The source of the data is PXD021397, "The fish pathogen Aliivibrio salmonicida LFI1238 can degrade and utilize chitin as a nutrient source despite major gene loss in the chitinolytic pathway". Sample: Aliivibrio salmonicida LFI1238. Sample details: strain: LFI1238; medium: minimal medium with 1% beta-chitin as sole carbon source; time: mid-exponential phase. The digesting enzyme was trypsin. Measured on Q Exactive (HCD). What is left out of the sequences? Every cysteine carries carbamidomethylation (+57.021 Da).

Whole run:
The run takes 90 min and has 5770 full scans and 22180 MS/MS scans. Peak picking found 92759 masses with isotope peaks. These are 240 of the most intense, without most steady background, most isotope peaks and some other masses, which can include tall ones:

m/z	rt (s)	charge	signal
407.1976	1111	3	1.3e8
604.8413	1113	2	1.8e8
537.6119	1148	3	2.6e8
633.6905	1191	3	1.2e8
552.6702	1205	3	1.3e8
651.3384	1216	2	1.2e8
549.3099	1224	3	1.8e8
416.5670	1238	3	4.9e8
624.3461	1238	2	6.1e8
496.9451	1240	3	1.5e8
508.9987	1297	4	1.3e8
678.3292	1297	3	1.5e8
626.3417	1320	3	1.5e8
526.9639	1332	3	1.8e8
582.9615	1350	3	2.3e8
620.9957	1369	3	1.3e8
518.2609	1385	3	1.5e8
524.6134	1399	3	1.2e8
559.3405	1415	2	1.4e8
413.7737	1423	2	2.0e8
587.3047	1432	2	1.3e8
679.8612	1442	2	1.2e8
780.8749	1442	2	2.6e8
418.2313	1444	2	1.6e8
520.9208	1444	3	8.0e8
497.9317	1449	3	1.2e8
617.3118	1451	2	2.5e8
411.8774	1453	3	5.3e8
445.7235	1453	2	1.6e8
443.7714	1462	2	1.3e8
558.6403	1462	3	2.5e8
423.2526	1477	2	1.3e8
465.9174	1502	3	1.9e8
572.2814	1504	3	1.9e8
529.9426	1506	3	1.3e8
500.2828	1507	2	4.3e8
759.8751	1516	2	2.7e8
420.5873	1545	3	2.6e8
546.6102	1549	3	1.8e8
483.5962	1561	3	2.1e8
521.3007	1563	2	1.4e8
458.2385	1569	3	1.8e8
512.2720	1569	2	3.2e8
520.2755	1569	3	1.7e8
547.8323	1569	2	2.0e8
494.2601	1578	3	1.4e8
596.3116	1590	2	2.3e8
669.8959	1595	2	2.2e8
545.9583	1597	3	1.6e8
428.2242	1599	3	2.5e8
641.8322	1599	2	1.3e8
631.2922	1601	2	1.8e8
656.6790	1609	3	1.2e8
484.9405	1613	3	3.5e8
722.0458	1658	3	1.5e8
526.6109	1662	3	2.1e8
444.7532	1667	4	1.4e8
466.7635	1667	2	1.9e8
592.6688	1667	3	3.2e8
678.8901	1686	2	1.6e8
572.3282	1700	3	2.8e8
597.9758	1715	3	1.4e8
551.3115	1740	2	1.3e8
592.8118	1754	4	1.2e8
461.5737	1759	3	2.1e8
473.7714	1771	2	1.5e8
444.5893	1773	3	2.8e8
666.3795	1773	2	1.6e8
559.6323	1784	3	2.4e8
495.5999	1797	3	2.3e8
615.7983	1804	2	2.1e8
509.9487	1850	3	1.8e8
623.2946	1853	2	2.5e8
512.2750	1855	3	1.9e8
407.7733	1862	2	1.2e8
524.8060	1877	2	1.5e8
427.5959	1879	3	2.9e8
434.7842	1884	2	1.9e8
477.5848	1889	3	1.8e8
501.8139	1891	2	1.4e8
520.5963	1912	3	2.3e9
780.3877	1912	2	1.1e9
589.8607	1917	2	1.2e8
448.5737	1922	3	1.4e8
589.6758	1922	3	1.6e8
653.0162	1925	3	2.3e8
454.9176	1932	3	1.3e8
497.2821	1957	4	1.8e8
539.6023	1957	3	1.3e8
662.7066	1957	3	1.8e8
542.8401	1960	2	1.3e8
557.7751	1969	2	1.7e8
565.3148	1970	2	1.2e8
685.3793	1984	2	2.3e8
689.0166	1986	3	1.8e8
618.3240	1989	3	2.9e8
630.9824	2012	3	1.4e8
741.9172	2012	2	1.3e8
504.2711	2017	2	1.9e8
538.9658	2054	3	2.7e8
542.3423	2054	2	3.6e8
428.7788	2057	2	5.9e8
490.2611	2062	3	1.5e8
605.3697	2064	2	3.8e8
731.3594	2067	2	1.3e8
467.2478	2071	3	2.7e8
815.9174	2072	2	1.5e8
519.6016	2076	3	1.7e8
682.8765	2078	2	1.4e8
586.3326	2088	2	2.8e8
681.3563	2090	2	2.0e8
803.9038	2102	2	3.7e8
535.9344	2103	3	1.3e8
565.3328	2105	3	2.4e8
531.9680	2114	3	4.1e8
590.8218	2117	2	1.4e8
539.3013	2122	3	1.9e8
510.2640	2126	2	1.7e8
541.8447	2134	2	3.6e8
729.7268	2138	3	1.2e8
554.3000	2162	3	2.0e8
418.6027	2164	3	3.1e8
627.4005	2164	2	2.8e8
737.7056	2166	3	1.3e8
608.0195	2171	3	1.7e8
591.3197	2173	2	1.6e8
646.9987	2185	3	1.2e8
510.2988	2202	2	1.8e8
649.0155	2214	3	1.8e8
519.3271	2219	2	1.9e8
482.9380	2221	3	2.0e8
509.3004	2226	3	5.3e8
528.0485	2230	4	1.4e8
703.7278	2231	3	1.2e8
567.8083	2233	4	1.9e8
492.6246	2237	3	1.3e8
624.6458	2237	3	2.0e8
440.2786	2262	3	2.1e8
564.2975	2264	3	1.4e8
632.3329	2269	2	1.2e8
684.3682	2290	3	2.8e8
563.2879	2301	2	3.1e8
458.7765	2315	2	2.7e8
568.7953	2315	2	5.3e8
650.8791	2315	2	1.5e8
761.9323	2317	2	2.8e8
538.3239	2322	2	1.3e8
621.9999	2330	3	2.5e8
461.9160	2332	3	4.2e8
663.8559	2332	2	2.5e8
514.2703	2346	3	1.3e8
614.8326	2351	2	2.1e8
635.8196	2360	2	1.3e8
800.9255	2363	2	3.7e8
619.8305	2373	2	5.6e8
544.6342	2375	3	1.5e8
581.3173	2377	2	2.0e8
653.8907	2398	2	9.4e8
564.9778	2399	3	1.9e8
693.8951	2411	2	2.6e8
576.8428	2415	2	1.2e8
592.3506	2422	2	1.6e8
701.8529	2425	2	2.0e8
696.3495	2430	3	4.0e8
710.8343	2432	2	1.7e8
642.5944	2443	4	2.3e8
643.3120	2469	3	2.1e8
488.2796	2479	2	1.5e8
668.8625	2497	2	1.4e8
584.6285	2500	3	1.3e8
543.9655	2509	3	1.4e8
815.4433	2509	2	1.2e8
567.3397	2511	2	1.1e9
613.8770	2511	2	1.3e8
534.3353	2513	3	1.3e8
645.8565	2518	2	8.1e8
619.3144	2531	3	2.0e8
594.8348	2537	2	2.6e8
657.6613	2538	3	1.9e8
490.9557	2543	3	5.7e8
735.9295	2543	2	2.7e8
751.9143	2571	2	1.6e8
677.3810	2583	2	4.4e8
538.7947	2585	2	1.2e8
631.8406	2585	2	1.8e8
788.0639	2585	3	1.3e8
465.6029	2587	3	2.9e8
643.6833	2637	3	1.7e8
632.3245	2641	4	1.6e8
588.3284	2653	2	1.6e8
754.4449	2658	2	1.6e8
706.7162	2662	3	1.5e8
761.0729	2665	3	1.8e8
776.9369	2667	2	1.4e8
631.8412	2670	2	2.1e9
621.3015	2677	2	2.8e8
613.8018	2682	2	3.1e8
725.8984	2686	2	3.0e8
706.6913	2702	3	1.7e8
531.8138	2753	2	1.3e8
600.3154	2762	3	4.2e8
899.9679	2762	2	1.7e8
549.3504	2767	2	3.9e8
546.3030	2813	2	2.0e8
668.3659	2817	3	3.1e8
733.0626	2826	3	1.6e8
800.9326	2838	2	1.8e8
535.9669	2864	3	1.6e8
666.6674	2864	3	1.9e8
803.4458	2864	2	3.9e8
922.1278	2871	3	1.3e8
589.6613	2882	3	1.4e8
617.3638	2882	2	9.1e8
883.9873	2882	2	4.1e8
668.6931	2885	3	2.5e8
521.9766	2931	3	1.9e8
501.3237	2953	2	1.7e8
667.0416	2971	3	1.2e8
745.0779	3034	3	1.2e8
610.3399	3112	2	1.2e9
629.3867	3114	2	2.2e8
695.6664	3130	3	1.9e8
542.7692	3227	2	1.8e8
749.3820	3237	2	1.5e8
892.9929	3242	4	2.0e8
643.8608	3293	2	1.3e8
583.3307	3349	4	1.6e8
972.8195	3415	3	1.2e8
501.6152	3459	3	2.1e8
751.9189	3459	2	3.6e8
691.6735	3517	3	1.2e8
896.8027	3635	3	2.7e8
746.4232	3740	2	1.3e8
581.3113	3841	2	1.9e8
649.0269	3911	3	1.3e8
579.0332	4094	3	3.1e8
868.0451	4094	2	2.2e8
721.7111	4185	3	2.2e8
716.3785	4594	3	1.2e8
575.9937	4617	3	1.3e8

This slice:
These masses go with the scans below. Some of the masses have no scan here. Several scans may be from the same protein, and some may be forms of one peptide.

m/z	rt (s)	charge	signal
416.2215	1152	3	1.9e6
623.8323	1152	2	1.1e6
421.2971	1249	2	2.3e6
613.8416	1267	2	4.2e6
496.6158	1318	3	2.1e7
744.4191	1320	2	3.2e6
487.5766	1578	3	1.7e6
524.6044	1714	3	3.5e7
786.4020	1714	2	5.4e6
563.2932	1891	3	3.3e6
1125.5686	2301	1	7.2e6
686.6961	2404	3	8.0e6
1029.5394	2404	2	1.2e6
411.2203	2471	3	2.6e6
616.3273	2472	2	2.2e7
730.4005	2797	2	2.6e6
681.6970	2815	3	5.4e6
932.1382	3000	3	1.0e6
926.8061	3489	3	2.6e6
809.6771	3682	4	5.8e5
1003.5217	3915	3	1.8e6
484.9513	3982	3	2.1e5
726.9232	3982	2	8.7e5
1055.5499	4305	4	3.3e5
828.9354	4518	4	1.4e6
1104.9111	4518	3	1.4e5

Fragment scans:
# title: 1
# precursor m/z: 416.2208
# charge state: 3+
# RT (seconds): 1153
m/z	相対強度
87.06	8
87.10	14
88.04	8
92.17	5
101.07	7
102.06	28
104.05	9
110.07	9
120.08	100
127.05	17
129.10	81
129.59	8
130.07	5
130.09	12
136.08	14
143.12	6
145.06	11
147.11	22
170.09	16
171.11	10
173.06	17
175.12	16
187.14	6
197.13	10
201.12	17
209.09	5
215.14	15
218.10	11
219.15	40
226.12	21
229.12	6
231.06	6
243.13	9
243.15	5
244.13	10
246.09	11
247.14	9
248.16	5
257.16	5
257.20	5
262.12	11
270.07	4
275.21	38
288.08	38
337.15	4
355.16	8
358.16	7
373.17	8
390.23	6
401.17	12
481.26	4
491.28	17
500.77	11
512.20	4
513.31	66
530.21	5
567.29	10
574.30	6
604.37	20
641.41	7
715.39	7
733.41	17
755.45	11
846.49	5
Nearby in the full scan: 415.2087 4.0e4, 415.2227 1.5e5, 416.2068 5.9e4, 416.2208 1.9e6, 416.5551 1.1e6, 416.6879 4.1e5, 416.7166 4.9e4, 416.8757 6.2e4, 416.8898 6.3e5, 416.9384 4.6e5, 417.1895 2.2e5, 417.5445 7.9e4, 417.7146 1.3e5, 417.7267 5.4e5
Fragment assignments:
147.11: y1 +K
275.21: y2 +K
390.23: y3 +D
491.28: y4 +T
604.37: y5 +L
733.41: y6 +E
846.49: y7 +L
481.26: y8++ +D
567.29: y10++ +GD
171.11: b2 +LG
401.17: b4 +DD
129.10: y1-H2O
130.09: y1-NH3
257.20: y2-H2O
129.59: y2-NH3++
715.39: y6-H2O
143.12: a2
373.17: a4
288.08: internal GDD
358.16: internal DLE
88.04: imm. D
102.06: imm. E
Proposed peptide: LGDDLELTDKK
Est. probability: 99%
Runners-up: none in contention
From: Aspartate--tRNA ligase (aspS, B6EGJ1)

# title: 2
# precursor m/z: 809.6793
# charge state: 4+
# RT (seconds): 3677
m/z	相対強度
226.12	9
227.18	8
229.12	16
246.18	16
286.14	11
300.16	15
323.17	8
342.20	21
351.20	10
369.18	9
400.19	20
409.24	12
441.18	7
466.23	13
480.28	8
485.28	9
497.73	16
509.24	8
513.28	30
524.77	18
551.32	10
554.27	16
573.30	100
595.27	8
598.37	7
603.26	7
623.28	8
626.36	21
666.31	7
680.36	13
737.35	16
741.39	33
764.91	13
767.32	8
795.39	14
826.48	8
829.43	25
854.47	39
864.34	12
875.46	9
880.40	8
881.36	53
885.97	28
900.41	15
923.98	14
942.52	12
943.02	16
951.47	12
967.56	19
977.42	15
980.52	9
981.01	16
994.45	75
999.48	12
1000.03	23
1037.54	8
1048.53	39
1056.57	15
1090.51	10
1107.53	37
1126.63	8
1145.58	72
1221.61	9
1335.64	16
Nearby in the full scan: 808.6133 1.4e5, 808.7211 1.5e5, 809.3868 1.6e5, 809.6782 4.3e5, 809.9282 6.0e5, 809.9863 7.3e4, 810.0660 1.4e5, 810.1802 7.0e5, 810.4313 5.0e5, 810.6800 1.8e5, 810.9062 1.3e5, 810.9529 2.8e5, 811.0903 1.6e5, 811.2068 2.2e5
Fragment assignments: none
Proposed peptide: unidentified

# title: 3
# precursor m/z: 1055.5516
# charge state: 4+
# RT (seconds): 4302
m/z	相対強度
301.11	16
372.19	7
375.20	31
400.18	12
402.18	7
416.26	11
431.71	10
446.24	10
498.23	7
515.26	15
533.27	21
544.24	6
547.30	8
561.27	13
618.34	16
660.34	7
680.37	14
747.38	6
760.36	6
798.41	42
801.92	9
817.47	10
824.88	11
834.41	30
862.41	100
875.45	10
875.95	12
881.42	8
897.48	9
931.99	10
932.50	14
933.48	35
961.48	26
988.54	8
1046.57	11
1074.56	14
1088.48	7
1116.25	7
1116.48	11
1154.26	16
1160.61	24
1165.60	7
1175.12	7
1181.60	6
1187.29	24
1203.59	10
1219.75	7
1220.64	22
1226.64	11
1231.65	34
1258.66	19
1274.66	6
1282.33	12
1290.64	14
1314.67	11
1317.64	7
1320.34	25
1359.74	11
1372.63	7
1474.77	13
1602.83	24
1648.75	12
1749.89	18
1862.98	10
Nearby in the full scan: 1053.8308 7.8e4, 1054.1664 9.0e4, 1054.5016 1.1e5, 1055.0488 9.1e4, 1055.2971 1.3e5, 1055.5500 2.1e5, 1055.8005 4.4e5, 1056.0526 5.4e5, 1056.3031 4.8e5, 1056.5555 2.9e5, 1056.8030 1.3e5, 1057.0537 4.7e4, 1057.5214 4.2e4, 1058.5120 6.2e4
Fragment assignments:
416.26: y4
547.30: y5 +M
618.34: y6 +A
747.38: y7 +E
834.41: y8 +S
933.48: y9 +V
1046.57: y10 +I
1160.61: y11 +N
1231.65: y12 +A
1359.74: y13 +K
680.37: y13++
1474.77: y14 +D
1602.83: y16 +GA
801.92: y16++
1749.89: y17 +F
875.45: y17++
1862.98: y18 +L
931.99: y18++
988.54: y19++ +I
1274.66: y25++
1116.25: y32+++
1154.26: y33+++ +N
1187.29: y34+++ +V
1258.66: y36+++ +DV
1282.33: y37+++ +A
1320.34: y38+++ +N
375.20: b3 +FLN
446.24: b4 +A
561.27: b5 +D
660.34: b6 +V
1165.60: y23-H2O++
544.24: b5-NH3
1226.64: b23-H2O++
533.27: a5
301.11: internal NAD
372.19: internal GADK
400.18: internal NADV
875.95: y17++ M+1
932.50: y18++ M+1
Proposed peptide: FLNADVVNGILERTEAESGDIILFGADKANIVSEAMGALR
Est. probability: 99%
Runners-up: none in contention
From: Aspartate--tRNA ligase (aspS, B6EGJ1)

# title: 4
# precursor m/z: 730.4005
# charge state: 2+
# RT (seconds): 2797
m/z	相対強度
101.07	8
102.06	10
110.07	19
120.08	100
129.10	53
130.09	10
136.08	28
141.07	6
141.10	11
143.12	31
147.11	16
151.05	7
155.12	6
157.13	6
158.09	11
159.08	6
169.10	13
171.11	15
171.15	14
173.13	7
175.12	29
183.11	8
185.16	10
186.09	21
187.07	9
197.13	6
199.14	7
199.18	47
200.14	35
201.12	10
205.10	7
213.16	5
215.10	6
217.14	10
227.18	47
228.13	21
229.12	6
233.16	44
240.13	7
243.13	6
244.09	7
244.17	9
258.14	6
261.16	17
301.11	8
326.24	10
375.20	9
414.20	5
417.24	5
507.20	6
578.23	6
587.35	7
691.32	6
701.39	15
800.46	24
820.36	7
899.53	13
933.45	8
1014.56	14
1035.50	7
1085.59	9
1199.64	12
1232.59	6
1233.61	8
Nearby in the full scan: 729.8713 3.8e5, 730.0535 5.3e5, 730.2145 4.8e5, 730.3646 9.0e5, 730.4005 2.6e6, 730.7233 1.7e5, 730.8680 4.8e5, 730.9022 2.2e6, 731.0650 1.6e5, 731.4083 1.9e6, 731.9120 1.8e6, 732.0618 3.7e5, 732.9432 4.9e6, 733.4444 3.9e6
Fragment assignments:
175.12: y1 +R
417.24: y3 +LE
587.35: y5 +GI
701.39: y6 +N
800.46: y7 +V
899.53: y8 +V
1014.56: y9 +D
1085.59: y10 +A
1199.64: y11 +N
261.16: b2 +FL
375.20: b3 +N
158.09: y1-NH3
233.16: a2
301.11: internal NAD
414.20: internal LNAD
102.06: imm. E
120.08: imm. F
Proposed peptide: FLNADVVNGILER
Est. probability: 99%
Runners-up: none in contention
From: Aspartate--tRNA ligase (aspS, B6EGJ1)

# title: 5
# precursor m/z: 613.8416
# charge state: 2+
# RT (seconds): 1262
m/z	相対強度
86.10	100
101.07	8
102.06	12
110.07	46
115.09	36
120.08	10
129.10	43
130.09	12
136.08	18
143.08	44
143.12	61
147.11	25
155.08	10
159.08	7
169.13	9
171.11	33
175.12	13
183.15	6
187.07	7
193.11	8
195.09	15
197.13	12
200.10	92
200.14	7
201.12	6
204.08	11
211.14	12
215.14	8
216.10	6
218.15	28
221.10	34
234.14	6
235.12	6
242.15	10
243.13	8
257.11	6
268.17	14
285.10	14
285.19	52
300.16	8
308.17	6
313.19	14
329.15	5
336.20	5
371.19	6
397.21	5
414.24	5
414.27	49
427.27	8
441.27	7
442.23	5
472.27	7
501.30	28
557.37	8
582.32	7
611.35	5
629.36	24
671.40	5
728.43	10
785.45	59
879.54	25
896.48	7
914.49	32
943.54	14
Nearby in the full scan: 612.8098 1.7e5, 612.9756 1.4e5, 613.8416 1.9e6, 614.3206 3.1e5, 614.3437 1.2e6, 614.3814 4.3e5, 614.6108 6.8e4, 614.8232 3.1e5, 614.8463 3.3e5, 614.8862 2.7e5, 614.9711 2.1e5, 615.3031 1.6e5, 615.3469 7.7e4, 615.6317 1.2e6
Fragment assignments:
147.11: y1 +K
218.15: y2 +A
414.27: y4 +PV
501.30: y5 +S
629.36: y6 +Q
728.43: y7 +V
785.45: y8 +G
914.49: y9 +E
143.08: b2 +AA
200.10: b3 +G
313.19: b4 +L
442.23: b5 +E
129.10: y1-H2O
130.09: y1-NH3
200.14: y2-H2O
201.12: y2-NH3
611.35: y6-H2O
896.48: y9-H2O
115.09: a2
285.19: a4
414.24: a5
143.12: internal GL-CO
159.08: internal EG-CO
169.13: internal PV-CO
171.11: internal GL
187.07: internal EG
197.13: internal PV
215.14: internal LE-CO
216.10: internal QS
242.15: internal AGL
243.13: internal LE
268.17: internal PVA
300.16: internal GLE
371.19: internal AGLE
86.10: imm. L/I
101.07: imm. Q
102.06: imm. E
Proposed peptide: AAGLEGVQSPVAK
Est. probability: 99%
Runners-up: none in contention
From: Aspartate--tRNA ligase (aspS, B6EGJ1)

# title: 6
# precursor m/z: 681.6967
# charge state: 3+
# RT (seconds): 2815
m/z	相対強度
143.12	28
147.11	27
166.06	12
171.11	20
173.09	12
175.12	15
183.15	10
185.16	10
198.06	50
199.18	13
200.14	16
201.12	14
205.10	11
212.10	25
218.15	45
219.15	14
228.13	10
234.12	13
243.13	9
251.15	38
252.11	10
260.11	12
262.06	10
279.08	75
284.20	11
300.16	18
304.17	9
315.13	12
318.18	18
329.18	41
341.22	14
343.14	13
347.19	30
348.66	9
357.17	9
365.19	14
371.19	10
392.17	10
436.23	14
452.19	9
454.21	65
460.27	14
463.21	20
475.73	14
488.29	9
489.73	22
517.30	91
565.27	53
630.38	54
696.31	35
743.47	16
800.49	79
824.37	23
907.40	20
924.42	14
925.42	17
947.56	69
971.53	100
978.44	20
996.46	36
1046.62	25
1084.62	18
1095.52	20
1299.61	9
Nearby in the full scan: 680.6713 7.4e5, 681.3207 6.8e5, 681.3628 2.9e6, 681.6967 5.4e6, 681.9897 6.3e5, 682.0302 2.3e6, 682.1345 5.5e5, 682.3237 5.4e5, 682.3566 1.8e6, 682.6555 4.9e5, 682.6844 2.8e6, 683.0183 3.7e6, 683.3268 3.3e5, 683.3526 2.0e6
Fragment assignments:
147.11: y1 +K
218.15: y2 +A
347.19: y3 +E
460.27: y4 +I
517.30: y5 +G
630.38: y6 +L
743.47: y7 +I
800.49: y8 +G
947.56: y9 +F
1046.62: y10 +V
251.15: b2 +IH
365.19: b3 +N
436.23: b4 +A
565.27: b5 +E
696.31: b6 +M
348.66: b6++
824.37: b7 +Q
925.42: b8 +T
463.21: b8++
996.46: b9 +A
1095.52: b10 +V
1299.61: b12 +FG
200.14: y2-H2O
201.12: y2-NH3
329.18: y3-H2O
907.40: b8-H2O
454.21: b8-H2O++
978.44: b9-H2O
489.73: b9-H2O++
143.12: internal AV-CO
171.11: internal AV
173.09: internal TA
205.10: internal FG
243.13: internal IE
252.11: internal HN
260.11: internal MQ
284.20: internal GIL
300.16: internal GIE
304.17: internal VFG
315.13: internal NAE
318.18: internal AVF
341.22: internal GILG
371.19: internal GIEA
452.19: internal HNAE
Proposed peptide: IHNAEMQTAVFGILGIEAK isolated at M+1
Est. probability: 99%
Runners-up: none in contention
From: Aspartate--tRNA ligase (aspS, B6EGJ1)

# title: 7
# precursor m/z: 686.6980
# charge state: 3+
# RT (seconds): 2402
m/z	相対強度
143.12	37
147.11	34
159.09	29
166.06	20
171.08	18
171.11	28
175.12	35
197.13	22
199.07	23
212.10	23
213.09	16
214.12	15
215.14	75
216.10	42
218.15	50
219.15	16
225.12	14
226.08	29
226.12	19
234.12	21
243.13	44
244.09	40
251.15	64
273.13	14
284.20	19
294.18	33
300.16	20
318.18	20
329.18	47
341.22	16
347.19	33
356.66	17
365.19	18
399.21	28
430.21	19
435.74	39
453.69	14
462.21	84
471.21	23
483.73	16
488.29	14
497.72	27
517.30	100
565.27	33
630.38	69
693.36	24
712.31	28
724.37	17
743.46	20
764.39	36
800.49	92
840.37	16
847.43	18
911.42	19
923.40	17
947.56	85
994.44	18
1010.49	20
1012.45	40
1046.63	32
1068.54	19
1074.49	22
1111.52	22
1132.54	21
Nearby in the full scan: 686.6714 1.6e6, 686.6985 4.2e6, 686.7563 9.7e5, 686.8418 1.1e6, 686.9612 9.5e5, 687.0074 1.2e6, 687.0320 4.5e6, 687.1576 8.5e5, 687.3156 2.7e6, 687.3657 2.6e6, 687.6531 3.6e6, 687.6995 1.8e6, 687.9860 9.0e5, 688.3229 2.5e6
Fragment assignments:
147.11: y1 +K
218.15: y2 +A
347.19: y3 +E
517.30: y5 +GI
630.38: y6 +L
743.46: y7 +I
800.49: y8 +G
947.56: y9 +F
1046.63: y10 +V
251.15: b2 +IH
365.19: b3 +N
565.27: b5 +AE
712.31: b6 +M(+15.99)
356.66: b6++
840.37: b7 +Q
471.21: b8++ +T
1012.45: b9 +A
1111.52: b10 +V
329.18: y3-H2O
923.40: b8-H2O
462.21: b8-H2O++
994.44: b9-H2O
497.72: b9-H2O++
143.12: internal AV-CO
171.11: internal AV
215.14: internal IE-CO
225.12: internal IE-H2O
243.13: internal IE
284.20: internal GIL
300.16: internal GIE
318.18: internal AVF
341.22: internal GILG
Proposed peptide: IHNAEM(+15.99)QTAVFGILGIEAK
Est. probability: 99%
Runners-up: none in contention
From: Aspartate--tRNA ligase (aspS, B6EGJ1)

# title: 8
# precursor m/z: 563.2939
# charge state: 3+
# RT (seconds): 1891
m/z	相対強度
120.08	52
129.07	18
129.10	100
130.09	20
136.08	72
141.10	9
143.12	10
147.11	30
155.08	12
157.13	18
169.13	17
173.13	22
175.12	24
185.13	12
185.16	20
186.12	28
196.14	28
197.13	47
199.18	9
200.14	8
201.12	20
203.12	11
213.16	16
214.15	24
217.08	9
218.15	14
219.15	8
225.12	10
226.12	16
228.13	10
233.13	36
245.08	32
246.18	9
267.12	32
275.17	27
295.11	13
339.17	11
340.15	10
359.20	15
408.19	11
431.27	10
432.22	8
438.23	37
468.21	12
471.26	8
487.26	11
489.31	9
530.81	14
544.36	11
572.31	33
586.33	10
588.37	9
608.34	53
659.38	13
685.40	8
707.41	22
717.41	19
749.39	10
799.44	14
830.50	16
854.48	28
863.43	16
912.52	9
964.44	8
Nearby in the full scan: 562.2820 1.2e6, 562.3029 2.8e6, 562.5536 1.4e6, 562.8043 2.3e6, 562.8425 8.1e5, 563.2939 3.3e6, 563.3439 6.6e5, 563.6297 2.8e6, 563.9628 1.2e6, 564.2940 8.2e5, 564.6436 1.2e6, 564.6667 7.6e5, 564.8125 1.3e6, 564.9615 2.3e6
Fragment assignments:
147.11: y1 +K
218.15: y2 +A
275.17: y3 +G
438.23: y4 +Y
608.34: y6 +GI
707.41: y7 +V
854.48: y8 +F
129.10: y1-H2O
130.09: y1-NH3
200.14: y2-H2O
201.12: y2-NH3
225.12: b2-NH3
339.17: b3-H2O
340.15: b3-NH3
468.21: b4-H2O
964.44: b8-NH3
214.15: a2
120.08: imm. F
136.08: imm. Y
Proposed peptide: QIDEYGKFVGIYGAK
Est. probability: 99%
Runners-up: none in contention
From: Aspartate--tRNA ligase (aspS, B6EGJ1)
Likely interfering peptide: VLLNLPAGTAR [z=2] - y1 175.12, b2 213.16, y6 572.31, y7 685.40, y8 799.44, y9 912.52

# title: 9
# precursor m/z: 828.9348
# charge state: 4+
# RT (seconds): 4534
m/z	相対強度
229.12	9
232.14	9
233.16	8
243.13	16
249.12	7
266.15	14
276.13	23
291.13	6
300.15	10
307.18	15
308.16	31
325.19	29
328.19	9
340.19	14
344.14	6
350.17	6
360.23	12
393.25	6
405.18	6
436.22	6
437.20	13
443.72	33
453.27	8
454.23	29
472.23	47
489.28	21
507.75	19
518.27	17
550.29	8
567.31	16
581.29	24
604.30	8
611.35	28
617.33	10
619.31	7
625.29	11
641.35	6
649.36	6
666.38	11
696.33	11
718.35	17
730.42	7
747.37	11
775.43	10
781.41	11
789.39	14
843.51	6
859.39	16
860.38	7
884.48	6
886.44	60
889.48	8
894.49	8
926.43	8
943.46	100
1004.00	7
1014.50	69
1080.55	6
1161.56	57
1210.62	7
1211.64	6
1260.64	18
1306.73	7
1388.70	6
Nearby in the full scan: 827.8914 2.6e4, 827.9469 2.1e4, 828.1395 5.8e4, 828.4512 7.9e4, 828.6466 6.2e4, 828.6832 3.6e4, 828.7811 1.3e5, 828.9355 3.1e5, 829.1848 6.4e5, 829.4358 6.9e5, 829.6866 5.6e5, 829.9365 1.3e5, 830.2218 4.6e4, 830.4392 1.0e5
Fragment assignments:
232.14: y2 +GR
360.23: y3 +K
489.28: y4 +E
604.30: y5 +D
718.35: y6 +N
789.39: y7 +A
886.44: y8 +P
443.72: y8++
943.46: y9 +G
472.23: y9++
1014.50: y10 +A
507.75: y10++
1161.56: y11 +F
581.29: y11++
1260.64: y12 +V
1388.70: y13 +Q
1004.00: y18++
325.19: b3 +NPL
454.23: b4 +E
567.31: b5 +L
666.38: b6 +V
781.41: b7 +D
894.49: b8 +I
1080.55: b10 +AD
1306.73: b12 +LL
775.43: b14++ +KD
889.48: b16++ +VE
926.43: y9-NH3
307.18: b3-H2O
308.16: b3-NH3
436.22: b4-H2O
437.20: b4-NH3
550.29: b5-NH3
649.36: b6-NH3
229.12: internal DI
243.13: internal LE
276.13: internal FQ
300.15: internal DIA
328.19: internal LVD
340.19: internal PLE
344.14: internal DVE
405.18: internal EFQ
453.27: internal PLEL
Proposed peptide: NPLELVDIADLLKDVEFQVFAGPANDEKGR
Est. probability: 99%
Runners-up: none in contention
From: Aspartate--tRNA ligase (aspS, B6EGJ1)

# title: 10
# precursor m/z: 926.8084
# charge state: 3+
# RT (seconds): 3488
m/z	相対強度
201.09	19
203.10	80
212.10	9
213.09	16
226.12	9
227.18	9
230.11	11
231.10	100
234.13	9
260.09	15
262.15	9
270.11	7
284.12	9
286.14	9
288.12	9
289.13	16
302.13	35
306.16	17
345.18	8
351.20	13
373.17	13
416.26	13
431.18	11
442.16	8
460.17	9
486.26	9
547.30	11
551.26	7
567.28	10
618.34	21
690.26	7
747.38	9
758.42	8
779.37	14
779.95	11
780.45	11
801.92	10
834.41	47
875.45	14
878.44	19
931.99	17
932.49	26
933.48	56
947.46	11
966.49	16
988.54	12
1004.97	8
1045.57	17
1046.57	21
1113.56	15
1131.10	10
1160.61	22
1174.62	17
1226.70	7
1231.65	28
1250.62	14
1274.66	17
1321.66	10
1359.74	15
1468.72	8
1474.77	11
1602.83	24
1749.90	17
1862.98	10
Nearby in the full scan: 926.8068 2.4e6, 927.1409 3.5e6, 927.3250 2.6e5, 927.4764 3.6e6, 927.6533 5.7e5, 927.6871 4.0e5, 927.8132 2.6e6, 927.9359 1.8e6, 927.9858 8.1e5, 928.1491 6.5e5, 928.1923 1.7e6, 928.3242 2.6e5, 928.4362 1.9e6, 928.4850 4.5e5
Relative to scan 3, the neutral mass is about 1440.77 Da lighter. Recurring here: that scan's y16, y16++, y17, y17++, y18, y18++, y19++ and y25++.
Fragment assignments:
416.26: y4
547.30: y5 +M
618.34: y6 +A
747.38: y7 +E
834.41: y8 +S
933.48: y9 +V
1046.57: y10 +I
1160.61: y11 +N
1231.65: y12 +A
1359.74: y13 +K
1474.77: y14 +D
1602.83: y16 +GA
801.92: y16++
1749.90: y17 +F
875.45: y17++
1862.98: y18 +L
931.99: y18++
988.54: y19++ +I
1131.10: y22++ +GDI
1174.62: y23++ +S
1274.66: y25++ +AE
231.10: b2 +TE
302.13: b3 +A
431.18: b4 +E
690.26: b7 +SGD
213.09: b2-H2O
284.12: b3-H2O
203.10: a2
201.09: internal EA
227.18: internal II
260.09: internal SGD
270.11: internal AES-H2O
286.14: internal GDI
288.12: internal AES
373.17: internal SGDI
932.49: y18++ M+1
Proposed peptide: TEAESGDIILFGADKANIVSEAMGALR
Est. probability: 99%
Runners-up: none in contention
From: Aspartate--tRNA ligase (aspS, B6EGJ1)

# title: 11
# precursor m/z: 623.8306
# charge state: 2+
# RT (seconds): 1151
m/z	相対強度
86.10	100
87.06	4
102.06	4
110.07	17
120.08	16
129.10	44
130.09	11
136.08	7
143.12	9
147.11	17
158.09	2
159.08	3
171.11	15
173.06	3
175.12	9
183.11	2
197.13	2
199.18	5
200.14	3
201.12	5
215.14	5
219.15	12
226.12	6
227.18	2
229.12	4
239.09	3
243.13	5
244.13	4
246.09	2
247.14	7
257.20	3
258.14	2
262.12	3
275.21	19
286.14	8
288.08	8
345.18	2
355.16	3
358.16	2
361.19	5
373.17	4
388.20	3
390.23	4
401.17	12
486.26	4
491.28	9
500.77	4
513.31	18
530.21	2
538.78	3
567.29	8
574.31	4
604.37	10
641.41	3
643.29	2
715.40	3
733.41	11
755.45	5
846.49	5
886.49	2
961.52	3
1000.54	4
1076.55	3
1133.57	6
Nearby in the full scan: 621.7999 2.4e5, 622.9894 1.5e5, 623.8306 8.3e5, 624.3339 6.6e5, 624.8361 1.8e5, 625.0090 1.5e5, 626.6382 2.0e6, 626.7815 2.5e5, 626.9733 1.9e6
Same neutral mass as scan 1, at another charge and at about the same time. Shared peaks include scan 1's y1, y2, y3, y4, y5, y6, y7 and y10++.
Fragment assignments:
147.11: y1 +K
275.21: y2 +K
390.23: y3 +D
491.28: y4 +T
604.37: y5 +L
733.41: y6 +E
846.49: y7 +L
961.52: y8 +D
1076.55: y9 +D
538.78: y9++
1133.57: y10 +G
567.29: y10++
171.11: b2 +LG
286.14: b3 +D
401.17: b4 +D
643.29: b6 +LE
129.10: y1-H2O
130.09: y1-NH3
257.20: y2-H2O
715.40: y6-H2O
143.12: a2
258.14: a3
373.17: a4
173.06: internal GD
197.13: internal LT-H2O
201.12: internal DL-CO
215.14: internal LT
229.12: internal DL
243.13: internal LE
244.13: internal DK
288.08: internal GDD
345.18: internal TDK
358.16: internal DLE
86.10: imm. L/I
102.06: imm. E
Proposed peptide: LGDDLELTDKK
Est. probability: 99%
Runners-up: none in contention
From: Aspartate--tRNA ligase (aspS, B6EGJ1)

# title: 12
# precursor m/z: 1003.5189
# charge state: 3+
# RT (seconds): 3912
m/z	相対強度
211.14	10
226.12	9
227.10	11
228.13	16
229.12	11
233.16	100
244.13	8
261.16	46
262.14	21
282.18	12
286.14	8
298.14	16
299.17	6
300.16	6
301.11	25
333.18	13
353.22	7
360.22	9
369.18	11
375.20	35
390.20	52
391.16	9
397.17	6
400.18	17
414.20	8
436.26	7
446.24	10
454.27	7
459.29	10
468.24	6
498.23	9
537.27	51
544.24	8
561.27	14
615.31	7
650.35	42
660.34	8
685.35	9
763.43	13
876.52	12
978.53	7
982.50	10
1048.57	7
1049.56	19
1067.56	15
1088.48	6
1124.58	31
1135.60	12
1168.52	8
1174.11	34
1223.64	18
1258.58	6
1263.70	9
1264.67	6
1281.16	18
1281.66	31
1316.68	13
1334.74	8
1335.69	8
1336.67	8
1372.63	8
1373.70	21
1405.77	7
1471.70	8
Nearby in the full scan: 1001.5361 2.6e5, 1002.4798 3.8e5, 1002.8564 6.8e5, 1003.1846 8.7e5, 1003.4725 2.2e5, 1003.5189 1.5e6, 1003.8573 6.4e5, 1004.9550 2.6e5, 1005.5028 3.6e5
Fragment assignments:
262.14: y2 +DK
333.18: y3 +A
390.20: y4 +G
537.27: y5 +F
650.35: y6 +L
763.43: y7 +I
876.52: y8 +I
1048.57: y10 +GD
1135.60: y11 +S
982.50: y18++
1067.56: y20++ +GI
1124.58: y21++ +N
1174.11: y22++ +V
1223.64: y23++ +V
1281.16: y24++ +D
1316.68: y25++ +A
1373.70: y26++ +N
261.16: b2 +FL
375.20: b3 +N
446.24: b4 +A
561.27: b5 +D
660.34: b6 +V
244.13: y2-H2O
544.24: b5-NH3
233.16: a2
228.13: internal LN
229.12: internal DI
286.14: internal ADV
299.17: internal LNA
301.11: internal NAD
391.16: internal FGAD
400.18: internal NADV
414.20: internal LNAD
1049.56: y10 M+1
1281.66: y24++ M+1
Proposed peptide: FLNADVVNGILERTEAESGDIILFGADK isolated at M+2
Est. probability: 99%
Runners-up: none in contention
From: Aspartate--tRNA ligase (aspS, B6EGJ1)

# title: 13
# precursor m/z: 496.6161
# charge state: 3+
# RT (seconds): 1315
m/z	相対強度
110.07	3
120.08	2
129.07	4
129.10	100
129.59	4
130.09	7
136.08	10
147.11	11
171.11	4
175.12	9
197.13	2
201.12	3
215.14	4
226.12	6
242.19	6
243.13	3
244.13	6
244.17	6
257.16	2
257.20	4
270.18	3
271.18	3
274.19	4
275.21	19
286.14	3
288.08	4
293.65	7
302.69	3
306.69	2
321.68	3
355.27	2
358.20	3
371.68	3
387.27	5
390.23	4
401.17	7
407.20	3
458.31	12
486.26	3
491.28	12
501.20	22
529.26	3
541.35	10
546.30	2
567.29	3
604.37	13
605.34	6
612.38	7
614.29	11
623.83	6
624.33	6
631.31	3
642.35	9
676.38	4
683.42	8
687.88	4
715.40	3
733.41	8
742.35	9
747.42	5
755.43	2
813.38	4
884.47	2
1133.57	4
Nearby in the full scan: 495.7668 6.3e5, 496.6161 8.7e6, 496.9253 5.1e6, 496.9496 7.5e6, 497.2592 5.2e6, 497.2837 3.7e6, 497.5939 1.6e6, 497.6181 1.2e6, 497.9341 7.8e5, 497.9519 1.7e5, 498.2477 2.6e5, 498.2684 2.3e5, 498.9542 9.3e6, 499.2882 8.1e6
Against scan 11, the neutral mass is about 241.18 Da heavier. Recurring here: that scan's y1, y2, y3, y4, y5, y6, y10 and y10++. Shifted by that mass: scan 11's b4 to 642.35 (b6 here), b6 to 884.47 (b8 here).
Fragment assignments:
147.11: y1 +K
275.21: y2 +K
390.23: y3 +D
491.28: y4 +T
604.37: y5 +L
302.69: y5++
733.41: y6 +E
1133.57: y10
567.29: y10++
623.83: y11++ +L
687.88: y12++ +K
242.19: b2 +IK
355.27: b3 +L
642.35: b6 +GDD
321.68: b6++
755.43: b7 +L
884.47: b8 +E
129.10: y1-H2O
130.09: y1-NH3
257.20: y2-H2O
129.59: y2-NH3++
715.40: y6-H2O
358.20: y6-H2O++
624.33: b6-H2O
286.14: internal LGD
288.08: internal GDD
401.17: internal LGDD
Proposed peptide: IKLGDDLELTDKK
Est. probability: 99%
Runners-up: none in contention
From: Aspartate--tRNA ligase (aspS, B6EGJ1)

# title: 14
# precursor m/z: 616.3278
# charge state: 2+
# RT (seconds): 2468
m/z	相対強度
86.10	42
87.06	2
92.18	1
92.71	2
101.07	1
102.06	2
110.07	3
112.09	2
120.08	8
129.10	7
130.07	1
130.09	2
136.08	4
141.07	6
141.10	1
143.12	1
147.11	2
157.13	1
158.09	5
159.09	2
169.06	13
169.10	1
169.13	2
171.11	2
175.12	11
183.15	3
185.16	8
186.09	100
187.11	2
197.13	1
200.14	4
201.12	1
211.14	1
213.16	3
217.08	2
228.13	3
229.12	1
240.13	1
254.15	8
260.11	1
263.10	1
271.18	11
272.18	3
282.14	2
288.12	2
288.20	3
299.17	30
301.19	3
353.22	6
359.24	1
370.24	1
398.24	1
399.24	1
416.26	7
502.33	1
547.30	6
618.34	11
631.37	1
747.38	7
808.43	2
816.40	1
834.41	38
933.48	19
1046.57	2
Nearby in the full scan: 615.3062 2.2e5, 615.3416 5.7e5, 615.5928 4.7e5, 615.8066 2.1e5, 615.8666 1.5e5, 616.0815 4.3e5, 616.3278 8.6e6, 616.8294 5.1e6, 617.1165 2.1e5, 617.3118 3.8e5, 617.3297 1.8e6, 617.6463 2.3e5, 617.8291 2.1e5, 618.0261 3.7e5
Relative to scan 10, the neutral mass is about 1546.76 Da lighter. The peaks in common include that scan's y4, y5, y6, y7, y8, y9 and y10.
Fragment assignments:
175.12: y1 +R
288.20: y2 +L
359.24: y3 +A
416.26: y4 +G
547.30: y5 +M
618.34: y6 +A
747.38: y7 +E
834.41: y8 +S
933.48: y9 +V
1046.57: y10 +I
186.09: b2 +AN
299.17: b3 +I
398.24: b4 +V
399.24: y4-NH3
169.06: b2-NH3
282.14: b3-NH3
158.09: a2
271.18: a3
370.24: a4
169.10: internal VS-H2O
185.16: internal IV-CO
187.11: internal VS
200.14: internal NI-CO
213.16: internal IV
217.08: internal SE
228.13: internal NI
260.11: internal AMG
288.12: internal SEA
86.10: imm. L/I
87.06: imm. N
102.06: imm. E
112.09: imm. R-NH3
Proposed peptide: ANIVSEAMGALR
Est. probability: 99%
Runners-up: none in contention
From: Aspartate--tRNA ligase (aspS, B6EGJ1)

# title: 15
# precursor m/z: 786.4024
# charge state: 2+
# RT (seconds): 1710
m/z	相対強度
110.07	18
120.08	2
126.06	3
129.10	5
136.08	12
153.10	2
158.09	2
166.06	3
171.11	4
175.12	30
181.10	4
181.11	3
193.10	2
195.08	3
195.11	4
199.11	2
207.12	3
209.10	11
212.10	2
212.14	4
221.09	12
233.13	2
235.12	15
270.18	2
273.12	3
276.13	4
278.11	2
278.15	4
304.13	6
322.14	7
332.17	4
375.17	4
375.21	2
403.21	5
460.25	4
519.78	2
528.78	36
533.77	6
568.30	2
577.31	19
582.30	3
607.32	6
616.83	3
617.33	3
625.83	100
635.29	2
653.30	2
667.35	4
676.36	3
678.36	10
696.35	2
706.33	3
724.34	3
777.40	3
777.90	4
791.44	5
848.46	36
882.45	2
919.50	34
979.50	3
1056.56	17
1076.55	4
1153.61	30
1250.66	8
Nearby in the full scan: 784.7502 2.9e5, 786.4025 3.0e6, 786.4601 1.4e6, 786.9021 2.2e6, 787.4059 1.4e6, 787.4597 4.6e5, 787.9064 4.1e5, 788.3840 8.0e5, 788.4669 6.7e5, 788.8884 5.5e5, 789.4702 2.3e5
Fragment assignments:
175.12: y1 +R
460.25: y4 +GLD
607.32: y5 +F
678.36: y6 +A
791.44: y7 +L
848.46: y8 +G
919.50: y9 +A
1056.56: y10 +H
528.78: y10++
1153.61: y11 +P
577.31: y11++
1250.66: y12 +P
625.83: y12++
676.36: y13++ +T
221.09: b2 +YG
322.14: b3 +T
653.30: b6 +PPH
724.34: b7 +A
158.09: y1-NH3
273.12: y2-NH3
519.78: y10-H2O++
568.30: y11-H2O++
616.83: y12-H2O++
667.35: y13-H2O++
304.13: b3-H2O
635.29: b6-H2O
706.33: b7-H2O
193.10: a2
696.35: a7
777.40: p-H2O++
171.11: internal GL
181.10: internal TP-H2O
181.11: internal HA-CO
195.11: internal PP
199.11: internal TP
207.12: internal PH-CO
209.10: internal HA
235.12: internal PH
276.13: internal AFG
332.17: internal PPH
403.21: internal PPHA
110.07: imm. H
120.08: imm. F
136.08: imm. Y
617.33: y12-H2O++ M+1
777.90: p-H2O++ M+1
Proposed peptide: YGTPPHAGLAFGLDR
Est. probability: 99%
Runners-up: none in contention
From: Aspartate--tRNA ligase (aspS, B6EGJ1)

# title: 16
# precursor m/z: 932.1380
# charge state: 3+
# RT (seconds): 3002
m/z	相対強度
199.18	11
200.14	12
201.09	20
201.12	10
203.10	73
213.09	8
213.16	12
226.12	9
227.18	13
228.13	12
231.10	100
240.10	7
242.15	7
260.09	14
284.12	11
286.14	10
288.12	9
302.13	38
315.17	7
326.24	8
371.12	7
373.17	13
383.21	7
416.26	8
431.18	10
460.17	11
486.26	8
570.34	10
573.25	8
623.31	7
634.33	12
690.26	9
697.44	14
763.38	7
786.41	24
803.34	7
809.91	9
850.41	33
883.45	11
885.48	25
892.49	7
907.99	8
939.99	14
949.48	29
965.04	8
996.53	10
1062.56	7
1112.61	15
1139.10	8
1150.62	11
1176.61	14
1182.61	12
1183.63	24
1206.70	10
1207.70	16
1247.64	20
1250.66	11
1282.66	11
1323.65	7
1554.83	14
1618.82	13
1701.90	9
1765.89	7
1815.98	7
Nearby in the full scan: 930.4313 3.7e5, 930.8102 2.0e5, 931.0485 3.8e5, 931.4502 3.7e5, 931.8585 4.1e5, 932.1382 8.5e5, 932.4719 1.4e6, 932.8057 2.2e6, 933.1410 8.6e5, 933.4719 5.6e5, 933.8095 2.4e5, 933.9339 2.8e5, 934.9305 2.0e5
Relative to scan 10, the neutral mass is about 15.99 Da heavier. The peaks in common include that scan's b2, b3, b4, b7 and y4. Moved by the same mass: scan 10's y6 to 634.33, y7 to 763.38, y8 to 850.41, y9 to 949.48, y10 to 1062.56.
Fragment assignments:
416.26: y4
634.33: y6 +AM(+15.99)
763.38: y7 +E
850.41: y8 +S
949.48: y9 +V
1062.56: y10 +I
1176.61: y11 +N
1247.64: y12 +A
1765.89: y17
883.45: y17++
939.99: y18++ +L
996.53: y19++ +I
1139.10: y22++ +GDI
1182.61: y23++ +S
1282.66: y25++ +AE
231.10: b2 +TE
302.13: b3 +A
431.18: b4 +E
690.26: b7 +SGD
803.34: b8 +I
570.34: y6-CH4SO
786.41: y8-CH4SO
885.48: y9-CH4SO
1112.61: y11-CH4SO
1554.83: y16-CH4SO
1701.90: y17-CH4SO
907.99: y18-CH4SO++
1150.62: y23-CH4SO++
1250.66: y25-CH4SO++
213.09: b2-H2O
284.12: b3-H2O
203.10: a2
199.18: internal II-CO
200.14: internal KA
201.09: internal EA
213.16: internal IV
227.18: internal II
228.13: internal NI
242.15: internal GAL
260.09: internal SGD
286.14: internal GDI
288.12: internal AES
315.17: internal ADK
373.17: internal SGDI
Proposed peptide: TEAESGDIILFGADKANIVSEAM(+15.99)GALR
Est. probability: 99%
Runners-up: none in contention
From: Aspartate--tRNA ligase (aspS, B6EGJ1)

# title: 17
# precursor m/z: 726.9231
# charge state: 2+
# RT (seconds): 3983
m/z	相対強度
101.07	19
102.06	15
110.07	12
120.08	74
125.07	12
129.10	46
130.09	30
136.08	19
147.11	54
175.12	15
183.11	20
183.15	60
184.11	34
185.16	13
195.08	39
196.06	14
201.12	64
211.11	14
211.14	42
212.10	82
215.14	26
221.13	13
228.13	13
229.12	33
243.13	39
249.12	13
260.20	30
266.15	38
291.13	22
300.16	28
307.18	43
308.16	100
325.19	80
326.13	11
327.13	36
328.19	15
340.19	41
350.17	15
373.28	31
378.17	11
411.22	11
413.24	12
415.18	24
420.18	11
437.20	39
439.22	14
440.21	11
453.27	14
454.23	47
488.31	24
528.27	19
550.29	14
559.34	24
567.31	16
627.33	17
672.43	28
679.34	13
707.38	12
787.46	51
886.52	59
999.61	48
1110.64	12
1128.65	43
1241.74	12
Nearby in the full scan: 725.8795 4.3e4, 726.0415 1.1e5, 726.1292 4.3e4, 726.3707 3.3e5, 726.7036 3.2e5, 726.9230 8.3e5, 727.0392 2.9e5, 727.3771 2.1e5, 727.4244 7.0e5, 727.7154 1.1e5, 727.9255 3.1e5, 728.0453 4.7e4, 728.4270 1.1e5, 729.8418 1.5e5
Relative to scan 9, this peptide measures about 1859.88 Da lighter. Shared peaks include scan 9's b3, b4 and b5.
Fragment assignments:
147.11: y1 +K
260.20: y2 +L
373.28: y3 +L
488.31: y4 +D
559.34: y5 +A
672.43: y6 +I
787.46: y7 +D
886.52: y8 +V
999.61: y9 +L
1128.65: y10 +E
1241.74: y11 +L
212.10: b2 +NP
325.19: b3 +L
454.23: b4 +E
567.31: b5 +L
129.10: y1-H2O
130.09: y1-NH3
1110.64: y10-H2O
195.08: b2-NH3
307.18: b3-H2O
308.16: b3-NH3
437.20: b4-NH3
550.29: b5-NH3
184.11: a2
183.15: internal PL-CO
201.12: internal DI-CO
211.14: internal PL
215.14: internal LE-CO
229.12: internal DI
243.13: internal LE
300.16: internal DIA
328.19: internal LVD
340.19: internal PLE
413.24: internal IADL
415.18: internal DIAD
453.27: internal PLEL
102.06: imm. E
Proposed peptide: NPLELVDIADLLK
Est. probability: 99%
Runners-up: none in contention
From: Aspartate--tRNA ligase (aspS, B6EGJ1)

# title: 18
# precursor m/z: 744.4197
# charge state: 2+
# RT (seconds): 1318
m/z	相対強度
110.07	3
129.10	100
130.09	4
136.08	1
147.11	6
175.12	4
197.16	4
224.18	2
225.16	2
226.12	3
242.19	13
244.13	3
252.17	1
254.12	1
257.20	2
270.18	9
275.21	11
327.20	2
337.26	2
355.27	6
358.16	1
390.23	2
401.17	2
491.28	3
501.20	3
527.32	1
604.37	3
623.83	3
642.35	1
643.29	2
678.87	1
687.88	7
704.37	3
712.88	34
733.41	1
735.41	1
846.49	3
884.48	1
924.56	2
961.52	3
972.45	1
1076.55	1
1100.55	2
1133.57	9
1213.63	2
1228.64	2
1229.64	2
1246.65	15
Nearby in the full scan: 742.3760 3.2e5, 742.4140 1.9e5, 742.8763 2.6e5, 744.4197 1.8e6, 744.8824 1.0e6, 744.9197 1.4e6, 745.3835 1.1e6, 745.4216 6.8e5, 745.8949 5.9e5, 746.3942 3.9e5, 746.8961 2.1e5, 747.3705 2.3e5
The same neutral mass as scan 13, in a different charge state and at about the same time. Recurring here: that scan's y2, y3, y4, y5, y6, y10, y11++ and y12++.
Fragment assignments:
147.11: y1 +K
275.21: y2 +K
390.23: y3 +D
491.28: y4 +T
604.37: y5 +L
733.41: y6 +E
846.49: y7 +L
961.52: y8 +D
1076.55: y9 +D
1133.57: y10 +G
1246.65: y11 +L
623.83: y11++
687.88: y12++ +K
242.19: b2 +IK
355.27: b3 +L
527.32: b5 +GD
642.35: b6 +D
884.48: b8 +LE
1213.63: b11 +LTD
129.10: y1-H2O
130.09: y1-NH3
257.20: y2-H2O
1228.64: y11-H2O
678.87: y12-H2O++
224.18: b2-H2O
225.16: b2-NH3
337.26: b3-H2O
735.41: p-H2O++
358.16: internal DLE
401.17: internal LGDD
1229.64: y11-H2O M+1
Proposed peptide: IKLGDDLELTDKK
Est. probability: 99%
Runners-up: none in contention
From: Aspartate--tRNA ligase (aspS, B6EGJ1)

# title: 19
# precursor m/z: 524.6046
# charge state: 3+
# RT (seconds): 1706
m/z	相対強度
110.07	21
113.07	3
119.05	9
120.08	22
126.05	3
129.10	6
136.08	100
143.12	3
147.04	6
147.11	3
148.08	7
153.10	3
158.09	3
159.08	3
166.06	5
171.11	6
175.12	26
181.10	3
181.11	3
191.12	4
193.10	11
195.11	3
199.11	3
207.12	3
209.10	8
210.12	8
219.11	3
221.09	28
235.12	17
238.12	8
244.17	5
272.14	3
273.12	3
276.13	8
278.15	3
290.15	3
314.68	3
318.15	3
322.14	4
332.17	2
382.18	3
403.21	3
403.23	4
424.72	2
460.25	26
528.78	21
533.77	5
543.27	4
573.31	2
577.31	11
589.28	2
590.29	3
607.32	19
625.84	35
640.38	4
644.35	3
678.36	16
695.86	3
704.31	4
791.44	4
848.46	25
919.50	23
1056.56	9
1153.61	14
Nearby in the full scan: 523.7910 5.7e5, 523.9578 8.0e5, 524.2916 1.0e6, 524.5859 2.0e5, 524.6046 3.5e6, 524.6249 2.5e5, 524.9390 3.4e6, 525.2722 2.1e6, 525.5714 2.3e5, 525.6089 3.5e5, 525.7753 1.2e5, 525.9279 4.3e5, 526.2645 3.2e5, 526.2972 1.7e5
The same neutral mass as scan 15, at another charge and at about the same time. Recurring here: that scan's y7, y8, y9, y10, y10++, y11, y11++ and y12++.
Fragment assignments:
175.12: y1 +R
290.15: y2 +D
403.23: y3 +L
460.25: y4 +G
607.32: y5 +F
678.36: y6 +A
791.44: y7 +L
848.46: y8 +G
919.50: y9 +A
1056.56: y10 +H
528.78: y10++
1153.61: y11 +P
577.31: y11++
625.84: y12++ +P
221.09: b2 +YG
322.14: b3 +T
158.09: y1-NH3
272.14: y2-H2O
273.12: y2-NH3
590.29: y5-NH3
695.86: y14-H2O++
318.15: b6-H2O++
382.18: b8-H2O++
193.10: a2
143.12: internal GL-CO
159.08: internal GT
171.11: internal GL
181.10: internal TP-H2O
181.11: internal HA-CO
191.12: internal AF-CO
195.11: internal PP
199.11: internal TP
207.12: internal PH-CO
209.10: internal HA
219.11: internal AF
235.12: internal PH
276.13: internal AFG
332.17: internal PPH
403.21: internal PPHA
573.31: internal PPHAGL
110.07: imm. H
120.08: imm. F
136.08: imm. Y
Proposed peptide: YGTPPHAGLAFGLDR
Est. probability: 99%
Runners-up: none in contention
From: Aspartate--tRNA ligase (aspS, B6EGJ1)

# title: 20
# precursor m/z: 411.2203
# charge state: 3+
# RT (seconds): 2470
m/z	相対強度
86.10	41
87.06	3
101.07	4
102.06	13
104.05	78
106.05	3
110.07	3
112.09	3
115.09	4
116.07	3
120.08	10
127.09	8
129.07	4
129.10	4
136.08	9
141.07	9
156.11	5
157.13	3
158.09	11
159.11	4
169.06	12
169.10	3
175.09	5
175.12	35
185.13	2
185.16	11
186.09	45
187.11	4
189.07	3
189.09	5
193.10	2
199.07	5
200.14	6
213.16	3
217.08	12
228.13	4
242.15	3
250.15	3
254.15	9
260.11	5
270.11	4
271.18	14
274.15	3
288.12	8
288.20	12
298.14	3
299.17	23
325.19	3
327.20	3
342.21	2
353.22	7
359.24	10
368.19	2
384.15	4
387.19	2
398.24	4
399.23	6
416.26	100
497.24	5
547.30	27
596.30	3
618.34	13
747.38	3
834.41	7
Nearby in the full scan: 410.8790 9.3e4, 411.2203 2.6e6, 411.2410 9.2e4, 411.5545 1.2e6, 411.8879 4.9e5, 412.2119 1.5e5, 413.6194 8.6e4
Same neutral mass as scan 14, in a different charge state and at about the same time. Recurring here: that scan's y1, y2, y3, y4, y5, y6, y7 and y8.
Fragment assignments:
175.12: y1 +R
288.20: y2 +L
359.24: y3 +A
416.26: y4 +G
547.30: y5 +M
274.15: y5++
618.34: y6 +A
747.38: y7 +E
834.41: y8 +S
186.09: b2 +AN
299.17: b3 +I
398.24: b4 +V
342.21: y3-NH3
399.23: y4-NH3
169.06: b2-NH3
596.30: b6-H2O
158.09: a2
271.18: a3
101.07: internal GA-CO
129.07: internal GA
157.13: internal AL-CO
159.11: internal VS-CO
169.10: internal VS-H2O
185.13: internal AL
185.16: internal IV-CO
187.11: internal VS
189.07: internal MG
189.09: internal SE-CO
199.07: internal SE-H2O
200.14: internal NI-CO
213.16: internal IV
217.08: internal SE
228.13: internal NI
242.15: internal GAL
260.11: internal AMG
270.11: internal SEA-H2O
288.12: internal SEA
327.20: internal NIV
387.19: internal VSEA
86.10: imm. L/I
87.06: imm. N
102.06: imm. E
104.05: imm. M
112.09: imm. R-NH3
Proposed peptide: ANIVSEAMGALR
Est. probability: 99%
Runners-up: none in contention
From: Aspartate--tRNA ligase (aspS, B6EGJ1)

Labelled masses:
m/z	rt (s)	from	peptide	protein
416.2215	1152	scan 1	LGDDLELTDKK	aspS
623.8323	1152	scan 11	LGDDLELTDKK	aspS
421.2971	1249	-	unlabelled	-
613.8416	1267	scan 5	AAGLEGVQSPVAK	aspS
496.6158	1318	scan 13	IKLGDDLELTDKK	aspS
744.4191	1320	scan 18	IKLGDDLELTDKK	aspS
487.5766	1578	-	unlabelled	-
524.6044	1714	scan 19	YGTPPHAGLAFGLDR	aspS
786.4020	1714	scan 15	YGTPPHAGLAFGLDR	aspS
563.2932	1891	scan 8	QIDEYGKFVGIYGAK	aspS
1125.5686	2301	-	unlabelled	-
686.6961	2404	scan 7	IHNAEM(+15.99)QTAVFGILGIEAK	aspS
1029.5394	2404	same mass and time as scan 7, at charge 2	IHNAEM(+15.99)QTAVFGILGIEAK	aspS
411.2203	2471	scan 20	ANIVSEAMGALR	aspS
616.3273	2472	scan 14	ANIVSEAMGALR	aspS
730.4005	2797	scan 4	FLNADVVNGILER	aspS
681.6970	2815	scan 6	IHNAEMQTAVFGILGIEAK isolated at M+1	aspS
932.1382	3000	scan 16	TEAESGDIILFGADKANIVSEAM(+15.99)GALR	aspS
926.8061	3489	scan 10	TEAESGDIILFGADKANIVSEAMGALR	aspS
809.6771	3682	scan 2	unlabelled	-
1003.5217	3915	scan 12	FLNADVVNGILERTEAESGDIILFGADK isolated at M+2	aspS
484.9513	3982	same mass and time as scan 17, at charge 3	NPLELVDIADLLK	aspS
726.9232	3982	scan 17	NPLELVDIADLLK	aspS
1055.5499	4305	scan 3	FLNADVVNGILERTEAESGDIILFGADKANIVSEAMGALR	aspS
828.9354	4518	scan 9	NPLELVDIADLLKDVEFQVFAGPANDEKGR	aspS
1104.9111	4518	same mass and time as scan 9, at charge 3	NPLELVDIADLLKDVEFQVFAGPANDEKGR	aspS

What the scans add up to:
- Scans 1, 3, 4, 5, 6, 7, 8, 9, 10, 11, 12, 13, 14, 15, 16, 17, 18, 19 and 20: 13 peptides of Aspartate--tRNA ligase (aspS, B6EGJ1). These scans cover residues 288-317, 333-347, 358-423, 490-508 and 523-537 of its 591 residues.